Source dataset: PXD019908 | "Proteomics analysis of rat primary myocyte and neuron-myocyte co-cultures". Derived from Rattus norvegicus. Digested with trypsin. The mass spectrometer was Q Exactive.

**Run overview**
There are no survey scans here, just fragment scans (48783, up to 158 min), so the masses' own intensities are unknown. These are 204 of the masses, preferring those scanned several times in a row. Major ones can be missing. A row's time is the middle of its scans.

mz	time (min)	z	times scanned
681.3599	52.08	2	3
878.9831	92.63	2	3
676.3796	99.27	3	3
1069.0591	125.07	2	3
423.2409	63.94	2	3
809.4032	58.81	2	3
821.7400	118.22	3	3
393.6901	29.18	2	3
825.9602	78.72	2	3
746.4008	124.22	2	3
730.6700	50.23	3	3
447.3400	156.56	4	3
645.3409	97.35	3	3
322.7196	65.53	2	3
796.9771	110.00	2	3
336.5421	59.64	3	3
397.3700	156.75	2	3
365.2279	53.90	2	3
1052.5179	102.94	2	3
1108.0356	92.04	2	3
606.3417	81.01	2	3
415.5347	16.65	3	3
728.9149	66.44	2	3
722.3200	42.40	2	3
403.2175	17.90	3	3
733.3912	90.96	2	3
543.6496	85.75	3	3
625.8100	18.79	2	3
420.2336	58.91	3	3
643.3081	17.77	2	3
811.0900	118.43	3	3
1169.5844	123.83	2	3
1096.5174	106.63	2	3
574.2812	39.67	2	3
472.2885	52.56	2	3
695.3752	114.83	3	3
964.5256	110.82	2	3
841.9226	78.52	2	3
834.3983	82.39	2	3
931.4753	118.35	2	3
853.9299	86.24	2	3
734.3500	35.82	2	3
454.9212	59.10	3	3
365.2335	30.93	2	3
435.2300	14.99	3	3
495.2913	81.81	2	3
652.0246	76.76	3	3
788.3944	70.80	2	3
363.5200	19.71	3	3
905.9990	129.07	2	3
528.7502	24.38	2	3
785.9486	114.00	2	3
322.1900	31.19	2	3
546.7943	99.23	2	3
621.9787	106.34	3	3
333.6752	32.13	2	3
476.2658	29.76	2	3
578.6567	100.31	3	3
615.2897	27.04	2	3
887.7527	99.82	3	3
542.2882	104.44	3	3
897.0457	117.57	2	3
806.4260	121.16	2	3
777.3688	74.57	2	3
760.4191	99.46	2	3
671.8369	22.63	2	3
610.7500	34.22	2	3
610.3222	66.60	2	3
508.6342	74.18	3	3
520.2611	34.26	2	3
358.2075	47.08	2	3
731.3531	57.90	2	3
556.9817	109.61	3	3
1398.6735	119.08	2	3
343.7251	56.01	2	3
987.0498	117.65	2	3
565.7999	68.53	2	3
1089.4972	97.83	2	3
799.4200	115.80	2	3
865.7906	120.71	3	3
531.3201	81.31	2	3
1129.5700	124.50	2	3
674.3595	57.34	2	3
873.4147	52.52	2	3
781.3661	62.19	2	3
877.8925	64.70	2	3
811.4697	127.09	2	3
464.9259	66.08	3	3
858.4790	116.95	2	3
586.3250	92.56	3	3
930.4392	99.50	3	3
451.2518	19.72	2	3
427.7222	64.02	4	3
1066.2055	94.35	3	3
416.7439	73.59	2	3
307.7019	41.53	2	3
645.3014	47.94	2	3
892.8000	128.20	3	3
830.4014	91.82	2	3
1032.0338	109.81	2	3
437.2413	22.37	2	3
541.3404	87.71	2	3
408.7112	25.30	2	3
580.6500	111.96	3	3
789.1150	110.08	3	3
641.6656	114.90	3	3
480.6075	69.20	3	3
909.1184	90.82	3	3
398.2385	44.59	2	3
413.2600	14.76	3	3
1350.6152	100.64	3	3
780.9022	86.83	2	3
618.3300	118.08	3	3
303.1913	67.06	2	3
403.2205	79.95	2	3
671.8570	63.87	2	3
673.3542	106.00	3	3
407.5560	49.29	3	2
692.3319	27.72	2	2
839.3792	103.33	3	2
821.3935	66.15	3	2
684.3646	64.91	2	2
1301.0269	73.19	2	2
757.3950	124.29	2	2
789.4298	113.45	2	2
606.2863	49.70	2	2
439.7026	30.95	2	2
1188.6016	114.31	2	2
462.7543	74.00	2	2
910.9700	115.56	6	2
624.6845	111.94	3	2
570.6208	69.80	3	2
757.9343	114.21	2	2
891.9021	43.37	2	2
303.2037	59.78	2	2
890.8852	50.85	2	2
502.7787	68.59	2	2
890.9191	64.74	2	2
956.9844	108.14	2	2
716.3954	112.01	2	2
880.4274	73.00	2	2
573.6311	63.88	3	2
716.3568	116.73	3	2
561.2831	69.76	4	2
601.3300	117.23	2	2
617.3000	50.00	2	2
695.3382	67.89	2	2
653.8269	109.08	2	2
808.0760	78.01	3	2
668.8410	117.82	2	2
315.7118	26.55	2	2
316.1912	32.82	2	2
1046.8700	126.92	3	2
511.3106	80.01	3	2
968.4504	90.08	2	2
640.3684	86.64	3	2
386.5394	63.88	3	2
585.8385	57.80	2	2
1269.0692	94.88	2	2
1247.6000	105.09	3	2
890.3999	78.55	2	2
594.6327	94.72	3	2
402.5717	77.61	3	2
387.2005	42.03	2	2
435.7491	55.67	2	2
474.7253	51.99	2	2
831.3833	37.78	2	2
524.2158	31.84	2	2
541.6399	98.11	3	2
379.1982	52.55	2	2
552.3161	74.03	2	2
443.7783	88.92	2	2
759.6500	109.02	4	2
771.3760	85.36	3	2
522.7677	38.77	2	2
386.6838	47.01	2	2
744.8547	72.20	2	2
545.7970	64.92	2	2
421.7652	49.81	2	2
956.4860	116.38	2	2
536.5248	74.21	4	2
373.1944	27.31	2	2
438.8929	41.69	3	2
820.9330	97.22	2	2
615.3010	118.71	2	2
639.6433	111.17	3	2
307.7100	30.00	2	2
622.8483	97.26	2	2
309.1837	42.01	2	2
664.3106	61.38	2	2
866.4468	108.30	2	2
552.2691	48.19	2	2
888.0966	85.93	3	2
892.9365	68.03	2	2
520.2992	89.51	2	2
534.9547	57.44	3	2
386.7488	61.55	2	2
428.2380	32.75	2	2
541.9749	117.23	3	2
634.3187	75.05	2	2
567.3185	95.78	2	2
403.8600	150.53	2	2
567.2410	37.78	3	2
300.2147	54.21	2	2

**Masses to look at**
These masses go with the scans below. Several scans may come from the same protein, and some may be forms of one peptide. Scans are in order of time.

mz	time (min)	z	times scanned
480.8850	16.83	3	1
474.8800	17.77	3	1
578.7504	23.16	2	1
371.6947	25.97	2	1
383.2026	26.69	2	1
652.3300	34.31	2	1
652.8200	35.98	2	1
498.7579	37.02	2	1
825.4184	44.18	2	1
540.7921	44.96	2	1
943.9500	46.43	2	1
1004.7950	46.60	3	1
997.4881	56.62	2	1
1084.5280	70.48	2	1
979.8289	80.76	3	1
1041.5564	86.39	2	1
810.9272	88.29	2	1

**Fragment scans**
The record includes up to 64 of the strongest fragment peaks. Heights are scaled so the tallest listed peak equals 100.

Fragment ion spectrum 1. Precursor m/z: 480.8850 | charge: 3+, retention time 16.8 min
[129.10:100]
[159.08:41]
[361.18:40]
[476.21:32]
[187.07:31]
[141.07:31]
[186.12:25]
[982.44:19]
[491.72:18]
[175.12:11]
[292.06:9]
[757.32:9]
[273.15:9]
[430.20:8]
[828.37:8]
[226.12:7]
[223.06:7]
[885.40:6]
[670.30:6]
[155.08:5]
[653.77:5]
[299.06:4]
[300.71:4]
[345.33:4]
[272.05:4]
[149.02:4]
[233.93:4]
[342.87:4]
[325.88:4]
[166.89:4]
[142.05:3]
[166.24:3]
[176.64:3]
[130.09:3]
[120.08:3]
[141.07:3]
Rank 1: GESGKPGASGHN(deam)GER, 99%
Source protein: Collagen alpha-1(III) chain (Col3a1, P13941)
Peak labels: 175.12 (y(1)) | 361.18 (y(3)) | 476.21 (y(4)) | 670.30 (y(6)) | 757.32 (y(7)) | 885.40 (y(9)) | 982.44 (y(10)) | 491.72 (y(10)^2) | 187.07 (b(2)) | 828.37 (b(10)) | 159.08 (a(2)) | 155.08 (internal PG) | 186.12 (internal GK) | 226.12 (internal PGA) | 273.15 (internal SGK)

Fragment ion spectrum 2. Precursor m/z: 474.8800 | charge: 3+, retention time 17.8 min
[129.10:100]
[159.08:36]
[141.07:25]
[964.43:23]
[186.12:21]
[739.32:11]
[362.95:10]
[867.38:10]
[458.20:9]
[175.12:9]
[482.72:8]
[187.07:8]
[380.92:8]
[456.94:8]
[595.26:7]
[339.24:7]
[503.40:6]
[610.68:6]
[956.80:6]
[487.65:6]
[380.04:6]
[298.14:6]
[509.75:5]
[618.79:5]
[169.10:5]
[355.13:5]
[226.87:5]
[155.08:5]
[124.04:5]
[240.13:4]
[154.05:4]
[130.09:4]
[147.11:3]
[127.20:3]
Relative to scan 1, the neutral mass is about 18.02 Da lighter. The peaks in common include that scan's b(2) and y(1). Shifted by that mass, divided by the ion's charge: that scan's y(4) to 458.20, y(7) to 739.32, y(9) to 867.38, y(10) to 964.43, y(10)^2 to 482.72.
Rank 1: GESGKPGASGHN(-nh3)GER, 70% or something else, 30%
Source protein: Collagen alpha-1(III) chain (Col3a1, P13941), if the peptide is right
Peak labels: 175.12 (y(1)) | 458.20 (y(4)) | 595.26 (y(5)) | 298.14 (y(5)^2) | 739.32 (y(7)) | 867.38 (y(9)) | 964.43 (y(10)) | 482.72 (y(10)^2) | 618.79 (y(13)^2) | 187.07 (b(2)) | 159.08 (a(2))

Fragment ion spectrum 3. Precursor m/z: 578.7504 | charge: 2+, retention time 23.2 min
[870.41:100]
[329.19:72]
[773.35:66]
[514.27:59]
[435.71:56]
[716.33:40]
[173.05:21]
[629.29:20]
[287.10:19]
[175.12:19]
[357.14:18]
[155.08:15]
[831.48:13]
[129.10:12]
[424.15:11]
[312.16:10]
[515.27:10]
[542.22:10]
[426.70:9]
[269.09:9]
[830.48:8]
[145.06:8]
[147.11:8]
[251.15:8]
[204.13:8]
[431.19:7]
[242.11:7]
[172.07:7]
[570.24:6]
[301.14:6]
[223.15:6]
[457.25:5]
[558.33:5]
Rank 1: DGNPGSDGQPGR, 99%
Source protein: Collagen alpha-1(III) chain (Col3a1, P13941)
Peak labels: 175.12 (y(1)) | 329.19 (y(3)) | 457.25 (y(4)) | 514.27 (y(5)) | 629.29 (y(6)) | 716.33 (y(7)) | 773.35 (y(8)) | 870.41 (y(9)) | 435.71 (y(9)^2) | 173.05 (b(2)) | 287.10 (b(3)) | 312.16 (y(3)-NH3) | 426.70 (y(9)-H2O^2) | 269.09 (b(3)-H2O) | 424.15 (b(5)-NH3) | 145.06 (a(2)) | 570.24 (parent-NH3^2) | 155.08 (internal PG) | 172.07 (internal GN) | 242.11 (internal PGS) | 357.14 (internal PGSD)

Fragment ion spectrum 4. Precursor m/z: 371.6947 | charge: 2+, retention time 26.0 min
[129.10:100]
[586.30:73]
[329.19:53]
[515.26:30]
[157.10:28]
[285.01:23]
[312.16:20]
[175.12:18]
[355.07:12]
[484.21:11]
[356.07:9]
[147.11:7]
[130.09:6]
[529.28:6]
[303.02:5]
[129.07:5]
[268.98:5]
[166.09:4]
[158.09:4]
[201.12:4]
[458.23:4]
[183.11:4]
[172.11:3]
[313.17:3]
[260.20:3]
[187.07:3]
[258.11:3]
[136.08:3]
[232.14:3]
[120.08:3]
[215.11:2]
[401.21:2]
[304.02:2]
Rank 1: GVAGEPGR, 99%
Source protein: Collagen alpha-1(III) chain (Col3a1, P13941)
Peak labels: 175.12 (y(1)) | 232.14 (y(2)) | 329.19 (y(3)) | 458.23 (y(4)) | 515.26 (y(5)) | 586.30 (y(6)) | 157.10 (b(2)) | 158.09 (y(1)-NH3) | 215.11 (y(2)-NH3) | 312.16 (y(3)-NH3) | 129.10 (a(2)) | 129.07 (internal AG) | 187.07 (internal GE) | 258.11 (internal AGE)

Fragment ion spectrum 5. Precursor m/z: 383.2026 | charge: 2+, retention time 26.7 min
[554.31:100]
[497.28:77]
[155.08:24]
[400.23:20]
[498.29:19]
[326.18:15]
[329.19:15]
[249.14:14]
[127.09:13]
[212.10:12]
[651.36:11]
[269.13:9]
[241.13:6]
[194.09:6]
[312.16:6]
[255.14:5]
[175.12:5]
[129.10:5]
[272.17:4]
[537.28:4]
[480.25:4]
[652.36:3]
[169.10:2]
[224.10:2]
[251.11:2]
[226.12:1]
Rank 1: GGPGPAGPR, 99%
Source protein: Collagen alpha-1(III) chain (Col3a1, P13941)
Peak labels: 175.12 (y(1)) | 272.17 (y(2)) | 329.19 (y(3)) | 400.23 (y(4)) | 497.28 (y(5)) | 249.14 (y(5)^2) | 554.31 (y(6)) | 651.36 (y(7)) | 326.18 (y(7)^2) | 212.10 (b(3)) | 269.13 (b(4)) | 255.14 (y(2)-NH3) | 312.16 (y(3)-NH3) | 480.25 (y(5)-NH3) | 537.28 (y(6)-NH3) | 194.09 (b(3)-H2O) | 251.11 (b(4)-H2O) | 241.13 (a(4)) | 127.09 (internal GP-CO) | 155.08 (internal GP) | 169.10 (internal PA) | 226.12 (internal GPA)

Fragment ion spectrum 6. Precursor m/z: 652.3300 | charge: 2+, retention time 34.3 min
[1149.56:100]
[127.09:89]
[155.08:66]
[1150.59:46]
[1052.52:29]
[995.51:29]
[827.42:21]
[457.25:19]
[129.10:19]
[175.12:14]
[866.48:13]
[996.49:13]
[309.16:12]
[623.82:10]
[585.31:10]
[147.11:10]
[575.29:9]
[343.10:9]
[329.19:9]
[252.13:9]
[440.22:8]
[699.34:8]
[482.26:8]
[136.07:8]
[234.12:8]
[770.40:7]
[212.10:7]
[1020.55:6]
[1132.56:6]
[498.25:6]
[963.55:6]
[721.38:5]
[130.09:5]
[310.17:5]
Rank 1: GPPGPAGANGAPGQR, 99%
Source protein: Collagen alpha-1(III) chain (Col3a1, P13941)
Peak labels: 175.12 (y(1)) | 457.25 (y(4)) | 585.31 (y(6)) | 699.34 (y(7)) | 770.40 (y(8)) | 827.42 (y(9)) | 995.51 (y(11)) | 498.25 (y(11)^2) | 1052.52 (y(12)) | 1149.56 (y(13)) | 575.29 (y(13)^2) | 623.82 (y(14)^2) | 155.08 (b(2)) | 252.13 (b(3)) | 309.16 (b(4)) | 440.22 (y(4)-NH3) | 1132.56 (y(13)-NH3) | 234.12 (b(3)-H2O) | 127.09 (a(2))

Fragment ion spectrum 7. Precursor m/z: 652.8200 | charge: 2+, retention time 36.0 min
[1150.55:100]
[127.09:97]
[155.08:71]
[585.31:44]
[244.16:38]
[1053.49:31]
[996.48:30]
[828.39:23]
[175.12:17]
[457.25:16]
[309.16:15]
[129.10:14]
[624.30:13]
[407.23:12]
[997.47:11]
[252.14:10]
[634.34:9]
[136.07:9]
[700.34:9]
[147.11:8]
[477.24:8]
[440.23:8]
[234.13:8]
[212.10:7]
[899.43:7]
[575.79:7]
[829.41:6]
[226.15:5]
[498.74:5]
Relative to scan 6, the neutral mass is about 0.98 Da heavier. Recurring here: scan 6's b(2), b(3), b(4), y(1), y(4) and y(6). Shifted by that mass, divided by the ion's charge: that scan's y(9) to 828.39, y(11) to 996.48, y(11)^2 to 498.74, y(12) to 1053.49, y(13) to 1150.55.
Rank 1: GPPGPAGAN(deam)GAPGQR, 99%
Source protein: Collagen alpha-1(III) chain (Col3a1, P13941)
Peak labels: 175.12 (y(1)) | 457.25 (y(4)) | 585.31 (y(6)) | 700.34 (y(7)) | 828.39 (y(9)) | 899.43 (y(10)) | 996.48 (y(11)) | 498.74 (y(11)^2) | 1053.49 (y(12)) | 1150.55 (y(13)) | 575.79 (y(13)^2) | 624.30 (y(14)^2) | 155.08 (b(2)) | 252.14 (b(3)) | 309.16 (b(4)) | 477.24 (b(6)) | 440.23 (y(4)-NH3) | 234.13 (b(3)-H2O) | 127.09 (a(2))

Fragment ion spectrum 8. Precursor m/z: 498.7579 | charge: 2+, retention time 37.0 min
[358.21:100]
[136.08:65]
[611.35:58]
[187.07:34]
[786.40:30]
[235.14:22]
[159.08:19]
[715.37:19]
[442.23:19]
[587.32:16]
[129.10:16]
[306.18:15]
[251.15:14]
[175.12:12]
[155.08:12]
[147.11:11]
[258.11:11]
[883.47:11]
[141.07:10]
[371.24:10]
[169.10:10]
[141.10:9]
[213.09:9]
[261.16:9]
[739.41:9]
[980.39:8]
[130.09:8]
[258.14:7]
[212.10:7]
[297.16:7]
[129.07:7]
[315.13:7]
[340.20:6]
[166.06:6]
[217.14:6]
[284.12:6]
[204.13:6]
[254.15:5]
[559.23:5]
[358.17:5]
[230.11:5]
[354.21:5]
Rank 1: GEAGAPGVPGGK, 99%
Source protein: Collagen alpha-1(III) chain (Col3a1, P13941)
Peak labels: 147.11 (y(1)) | 204.13 (y(2)) | 261.16 (y(3)) | 358.21 (y(4)) | 611.35 (y(7)) | 306.18 (y(7)^2) | 739.41 (y(9)) | 187.07 (b(2)) | 258.11 (b(3)) | 315.13 (b(4)) | 129.10 (y(1)-H2O) | 130.09 (y(1)-NH3) | 340.20 (y(4)-H2O) | 159.08 (a(2)) | 230.11 (a(3)) | 129.07 (internal AG) | 141.10 (internal AP-CO) | 155.08 (internal PG) | 169.10 (internal AP) | 212.10 (internal PGG) | 254.15 (internal PGV) | 297.16 (internal AGAP)

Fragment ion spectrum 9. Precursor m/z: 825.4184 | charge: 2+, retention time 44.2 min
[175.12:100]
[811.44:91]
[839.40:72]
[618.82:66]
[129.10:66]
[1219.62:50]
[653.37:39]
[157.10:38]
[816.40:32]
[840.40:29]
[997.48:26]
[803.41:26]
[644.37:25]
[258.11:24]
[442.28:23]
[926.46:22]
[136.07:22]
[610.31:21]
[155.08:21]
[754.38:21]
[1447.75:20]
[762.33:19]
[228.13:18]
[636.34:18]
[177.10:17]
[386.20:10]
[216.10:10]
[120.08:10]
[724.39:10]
Rank 1: GVAGEPGRDGTPGGPGIR, 90%
Source protein: Collagen alpha-1(III) chain (Col3a1, P13941)
Peak labels: 175.12 (y(1)) | 442.28 (y(4)) | 653.37 (y(7)) | 811.44 (y(9)) | 926.46 (y(10)) | 618.82 (y(13)^2) | 157.10 (b(2)) | 228.13 (b(3)) | 724.39 (b(8)) | 839.40 (b(9)) | 997.48 (b(11)) | 636.34 (y(7)-NH3) | 1219.62 (y(13)-NH3) | 610.31 (y(13)-NH3^2) | 129.10 (a(2)) | 816.40 (parent-H2O^2) | 155.08 (internal PG) | 258.11 (internal AGE)

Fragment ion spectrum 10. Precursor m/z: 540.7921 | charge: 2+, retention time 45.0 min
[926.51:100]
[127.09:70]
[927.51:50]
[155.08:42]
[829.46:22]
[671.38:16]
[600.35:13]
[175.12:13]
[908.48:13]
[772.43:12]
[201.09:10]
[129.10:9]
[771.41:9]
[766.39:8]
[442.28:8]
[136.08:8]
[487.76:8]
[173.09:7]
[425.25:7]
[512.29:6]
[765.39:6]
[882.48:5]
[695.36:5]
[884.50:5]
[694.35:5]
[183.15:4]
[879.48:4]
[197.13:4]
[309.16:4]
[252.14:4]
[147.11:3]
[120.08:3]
Rank 1: GPPGTAGTPGLR, 99%
Source protein: Collagen alpha-1(III) chain (Col3a1, P13941)
Peak labels: 175.12 (y(1)) | 442.28 (y(4)) | 600.35 (y(6)) | 671.38 (y(7)) | 772.43 (y(8)) | 829.46 (y(9)) | 926.51 (y(10)) | 512.29 (y(11)^2) | 155.08 (b(2)) | 252.14 (b(3)) | 309.16 (b(4)) | 425.25 (y(4)-NH3) | 127.09 (a(2)) | 173.09 (internal TA)

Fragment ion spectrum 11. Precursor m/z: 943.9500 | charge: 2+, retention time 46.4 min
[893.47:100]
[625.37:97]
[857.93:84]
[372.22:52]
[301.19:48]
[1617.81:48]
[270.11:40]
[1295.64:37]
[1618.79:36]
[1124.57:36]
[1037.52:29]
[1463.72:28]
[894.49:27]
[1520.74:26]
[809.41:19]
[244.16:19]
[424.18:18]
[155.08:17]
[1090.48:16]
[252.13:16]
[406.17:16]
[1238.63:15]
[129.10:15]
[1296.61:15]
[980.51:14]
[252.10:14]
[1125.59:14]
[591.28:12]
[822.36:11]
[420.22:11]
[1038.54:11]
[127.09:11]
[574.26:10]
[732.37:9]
Rank 1: DGPPGPAGNSGSPGNPGVAGPK, 99%
Source protein: Collagen alpha-1(III) chain (Col3a1, P13941)
Peak labels: 244.16 (y(2)) | 301.19 (y(3)) | 372.22 (y(4)) | 625.37 (y(7)) | 893.47 (y(10)) | 980.51 (y(11)) | 1037.52 (y(12)) | 1124.57 (y(13)) | 1238.63 (y(14)) | 1295.64 (y(15)) | 1463.72 (y(17)) | 732.37 (y(17)^2) | 1520.74 (y(18)) | 1617.81 (y(19)) | 809.41 (y(19)^2) | 857.93 (y(20)^2) | 270.11 (b(3)) | 424.18 (b(5)) | 129.10 (y(1)-H2O) | 252.10 (b(3)-H2O) | 406.17 (b(5)-H2O) | 574.26 (b(7)-H2O) | 127.09 (internal GP-CO) | 155.08 (internal GP) | 252.13 (internal GPP) | 420.22 (internal PPGPA)

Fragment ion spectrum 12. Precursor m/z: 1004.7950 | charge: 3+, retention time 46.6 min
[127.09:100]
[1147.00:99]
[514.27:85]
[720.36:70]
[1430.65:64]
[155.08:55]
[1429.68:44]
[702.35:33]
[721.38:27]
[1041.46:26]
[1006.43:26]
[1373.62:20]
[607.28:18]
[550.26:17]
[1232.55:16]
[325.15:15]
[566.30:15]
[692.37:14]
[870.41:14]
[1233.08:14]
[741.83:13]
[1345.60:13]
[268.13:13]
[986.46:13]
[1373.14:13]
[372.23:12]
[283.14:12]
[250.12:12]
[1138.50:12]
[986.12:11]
Rank 1: GPP(ox)GPQGLP(ox)GQPGTAGEP(ox)GRDGNPGSDGQPGR, 20% or GPP(ox)GPQGLPGQP(ox)GTAGEP(ox)GRDGNPGSDGQPGR, 20% or something else, 60%
Source protein: Collagen alpha-1(III) chain (Col3a1, P13941), if the peptide is right
Peak labels (first sequence): 514.27 (y(5)) | 870.41 (y(9)) | 1041.46 (y(11)) | 741.83 (y(15)^2) | 1147.00 (y(24)^2) | 1373.14 (y(29)^2) | 1429.68 (y(30)^2) | 155.08 (b(2)) | 268.13 (b(3)) | 325.15 (b(4)) | 550.26 (b(6)) | 607.28 (b(7)) | 720.36 (b(8)) | 986.46 (b(21)^2) | 1138.50 (y(12)-H2O) | 250.12 (b(3)-H2O) | 702.35 (b(8)-H2O) | 127.09 (a(2)) | 692.37 (a(8)) | 283.14 (internal GPQ) | 566.30 (internal P(ox)GPQGL)

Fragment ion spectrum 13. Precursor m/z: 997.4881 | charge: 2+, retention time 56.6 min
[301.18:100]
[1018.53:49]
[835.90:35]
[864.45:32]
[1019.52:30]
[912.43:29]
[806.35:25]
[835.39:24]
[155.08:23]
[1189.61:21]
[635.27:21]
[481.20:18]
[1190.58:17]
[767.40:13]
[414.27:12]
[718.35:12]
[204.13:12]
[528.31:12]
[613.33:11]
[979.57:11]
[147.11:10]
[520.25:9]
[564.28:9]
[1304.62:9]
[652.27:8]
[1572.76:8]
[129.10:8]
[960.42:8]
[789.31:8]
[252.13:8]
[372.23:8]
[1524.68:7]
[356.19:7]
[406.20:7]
Rank 1: GLPGPPGNN(deam)GNPGPPGPSGAPGK, 70% or GLPGPPGNNGN(deam)PGPPGPSGAPGK, 25%
Source protein: Collagen alpha-1(III) chain (Col3a1, P13941)
Peak labels (first sequence): 147.11 (y(1)) | 204.13 (y(2)) | 301.18 (y(3)) | 372.23 (y(4)) | 613.33 (y(7)) | 767.40 (y(9)) | 864.45 (y(10)) | 1018.53 (y(12)) | 1189.61 (y(14)) | 1304.62 (y(15)) | 1572.76 (y(18)) | 835.39 (y(19)^2) | 912.43 (y(21)^2) | 129.10 (y(1)-H2O) | 155.08 (internal PG) | 252.13 (internal PGP) | 406.20 (internal PGPPG) | 481.20 (internal PPGNN(deam)) | 520.25 (internal PGPPGN) | 835.90 (y(19)^2 M+1)

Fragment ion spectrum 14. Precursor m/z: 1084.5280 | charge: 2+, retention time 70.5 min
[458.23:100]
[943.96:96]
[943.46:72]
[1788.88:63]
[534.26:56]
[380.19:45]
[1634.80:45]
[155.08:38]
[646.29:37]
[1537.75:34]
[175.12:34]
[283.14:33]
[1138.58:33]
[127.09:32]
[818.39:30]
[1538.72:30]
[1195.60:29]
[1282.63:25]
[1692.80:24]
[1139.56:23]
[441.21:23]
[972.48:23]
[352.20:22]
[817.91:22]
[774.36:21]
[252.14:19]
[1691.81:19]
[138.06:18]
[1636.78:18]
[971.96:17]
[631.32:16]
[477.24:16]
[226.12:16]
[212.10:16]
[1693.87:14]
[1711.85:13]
Rank 1: GPAGPPGPPGTSGPPGLQGMPGER, 99%
Source protein: Collagen alpha-1(III) chain (Col3a1, P13941)
Peak labels: 175.12 (y(1)) | 458.23 (y(4)) | 646.29 (y(6)) | 774.36 (y(7)) | 1138.58 (y(11)) | 1195.60 (y(12)) | 1282.63 (y(13)) | 1537.75 (y(16)) | 1634.80 (y(17)) | 817.91 (y(17)^2) | 1691.81 (y(18)) | 1788.88 (y(19)) | 943.46 (y(20)^2) | 971.96 (y(21)^2) | 155.08 (b(2)) | 226.12 (b(3)) | 283.14 (b(4)) | 380.19 (b(5)) | 477.24 (b(6)) | 534.26 (b(7)) | 631.32 (b(8)) | 441.21 (y(4)-NH3) | 1692.80 (b(20)-H2O) | 127.09 (a(2)) | 352.20 (a(5)) | 252.14 (internal GPP) | 943.96 (y(20)^2 M+1)

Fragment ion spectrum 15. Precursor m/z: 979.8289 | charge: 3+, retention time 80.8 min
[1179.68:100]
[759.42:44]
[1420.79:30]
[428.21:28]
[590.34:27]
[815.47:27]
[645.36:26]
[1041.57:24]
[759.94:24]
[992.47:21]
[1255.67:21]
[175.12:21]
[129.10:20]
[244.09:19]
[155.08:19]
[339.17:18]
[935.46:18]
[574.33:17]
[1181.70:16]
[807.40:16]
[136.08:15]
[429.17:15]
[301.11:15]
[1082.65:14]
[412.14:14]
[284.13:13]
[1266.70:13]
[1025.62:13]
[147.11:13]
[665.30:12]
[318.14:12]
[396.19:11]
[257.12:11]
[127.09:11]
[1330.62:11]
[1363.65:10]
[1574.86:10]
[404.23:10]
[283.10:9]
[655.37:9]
Rank 1: GDAGQP(ox)GEKGPPGAQGPPGSPGPLGIAGLTGAR, 40% or GDAGQPGEKGPP(ox)GAQGPPGSPGPLGIAGLTGAR, 20% or something else, 40%
Source protein: Collagen alpha-1(III) chain (Col3a1, P13941), if the peptide is right
Peak labels (first sequence): 175.12 (y(1)) | 404.23 (y(4)) | 574.33 (y(6)) | 645.36 (y(7)) | 815.47 (y(9)) | 1025.62 (y(11)) | 1082.65 (y(12)) | 1179.68 (y(13)) | 590.34 (y(13)^2) | 1266.70 (y(14)) | 1420.79 (y(16)) | 759.42 (y(17)^2) | 1574.86 (y(18)) | 1041.57 (y(24)^2) | 244.09 (b(3)) | 301.11 (b(4)) | 429.17 (b(5)) | 1363.65 (b(15)) | 283.10 (b(4)-H2O) | 412.14 (b(5)-NH3) | 127.09 (internal GP-CO) | 155.08 (internal GP) | 257.12 (internal AGQ) | 339.17 (internal PPGS) | 428.21 (internal P(ox)GEK)

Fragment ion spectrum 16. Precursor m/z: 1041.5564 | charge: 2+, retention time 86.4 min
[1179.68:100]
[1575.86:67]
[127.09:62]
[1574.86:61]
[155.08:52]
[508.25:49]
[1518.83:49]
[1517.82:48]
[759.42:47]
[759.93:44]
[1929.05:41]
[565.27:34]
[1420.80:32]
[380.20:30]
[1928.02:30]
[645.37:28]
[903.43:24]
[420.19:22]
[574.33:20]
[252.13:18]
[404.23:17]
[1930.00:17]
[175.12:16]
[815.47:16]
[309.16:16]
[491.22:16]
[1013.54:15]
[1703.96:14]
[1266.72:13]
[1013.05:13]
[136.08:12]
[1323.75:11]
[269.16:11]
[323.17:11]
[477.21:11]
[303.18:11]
Rank 1: GPPGAQGPPGSPGPLGIAGLTGAR, 99%
Source protein: Collagen alpha-1(III) chain (Col3a1, P13941)
Peak labels: 175.12 (y(1)) | 303.18 (y(3)) | 404.23 (y(4)) | 574.33 (y(6)) | 645.37 (y(7)) | 815.47 (y(9)) | 1179.68 (y(13)) | 1266.72 (y(14)) | 1323.75 (y(15)) | 1420.80 (y(16)) | 1517.82 (y(17)) | 759.42 (y(17)^2) | 1574.86 (y(18)) | 1928.02 (y(22)) | 1013.05 (y(23)^2) | 155.08 (b(2)) | 252.13 (b(3)) | 309.16 (b(4)) | 380.20 (b(5)) | 508.25 (b(6)) | 565.27 (b(7)) | 903.43 (b(11)) | 491.22 (b(6)-NH3) | 127.09 (a(2)) | 1518.83 (y(17) M+1) | 1575.86 (y(18) M+1)

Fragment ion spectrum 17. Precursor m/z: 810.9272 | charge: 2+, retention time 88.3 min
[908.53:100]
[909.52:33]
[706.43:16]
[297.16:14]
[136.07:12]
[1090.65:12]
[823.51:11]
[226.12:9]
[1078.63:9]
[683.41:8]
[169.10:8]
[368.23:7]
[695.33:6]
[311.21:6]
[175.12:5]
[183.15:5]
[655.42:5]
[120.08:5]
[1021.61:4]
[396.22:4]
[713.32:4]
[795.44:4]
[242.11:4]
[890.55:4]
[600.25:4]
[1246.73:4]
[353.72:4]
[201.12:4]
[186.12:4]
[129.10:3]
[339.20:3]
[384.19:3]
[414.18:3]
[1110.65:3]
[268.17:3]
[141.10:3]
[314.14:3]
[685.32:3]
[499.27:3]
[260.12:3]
Rank 1: GEMGPAGIPGAPGLLGAR, 90%
Source protein: Collagen alpha-1(III) chain (Col3a1, P13941)
Peak labels: 175.12 (y(1)) | 683.41 (y(7)) | 908.53 (y(10)) | 1021.61 (y(11)) | 1078.63 (y(12)) | 1246.73 (y(14)) | 600.25 (b(7)) | 713.32 (b(8)) | 695.33 (b(8)-H2O) | 141.10 (internal PA-CO) | 169.10 (internal PA) | 226.12 (internal GPA) | 268.17 (internal GIP) | 339.20 (internal PAGI)

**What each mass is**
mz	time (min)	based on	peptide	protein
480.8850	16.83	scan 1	GESGKPGASGHN(deam)GER	Col3a1
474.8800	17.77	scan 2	GESGKPGASGHN(-nh3)GER (uncertain)	Col3a1, if the peptide is right
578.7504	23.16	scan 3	DGNPGSDGQPGR	Col3a1
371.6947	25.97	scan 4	GVAGEPGR	Col3a1
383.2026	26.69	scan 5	GGPGPAGPR	Col3a1
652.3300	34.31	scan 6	GPPGPAGANGAPGQR	Col3a1
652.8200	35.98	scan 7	GPPGPAGAN(deam)GAPGQR	Col3a1
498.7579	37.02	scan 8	GEAGAPGVPGGK	Col3a1
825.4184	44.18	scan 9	GVAGEPGRDGTPGGPGIR	Col3a1
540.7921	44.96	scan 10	GPPGTAGTPGLR	Col3a1
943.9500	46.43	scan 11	DGPPGPAGNSGSPGNPGVAGPK	Col3a1
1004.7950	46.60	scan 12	GPP(ox)GPQGLP(ox)GQPGTAGEP(ox)GRDGNPGSDGQPGR (only a guess)	Col3a1, if the peptide is right
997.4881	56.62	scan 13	GLPGPPGNN(deam)GNPGPPGPSGAPGK (site uncertain)	Col3a1
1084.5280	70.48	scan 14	GPAGPPGPPGTSGPPGLQGMPGER	Col3a1
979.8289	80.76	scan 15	GDAGQP(ox)GEKGPPGAQGPPGSPGPLGIAGLTGAR (only a guess)	Col3a1, if the peptide is right
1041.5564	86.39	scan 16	GPPGAQGPPGSPGPLGIAGLTGAR	Col3a1
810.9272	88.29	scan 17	GEMGPAGIPGAPGLLGAR	Col3a1

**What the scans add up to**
- Scans 1, 3, 4, 5, 6, 7, 8, 9, 10, 11, 13, 14, 16 and 17: 13 peptides of Collagen alpha-1(III) chain (Col3a1, P13941). These scans cover residues 395-427, 509-535, 662-673, 683-694, 707-730, 878-922, 932-955, 977-991 and 1012-1023 of its 1463 residues. Scans 2, 12 and 15 may belong here too.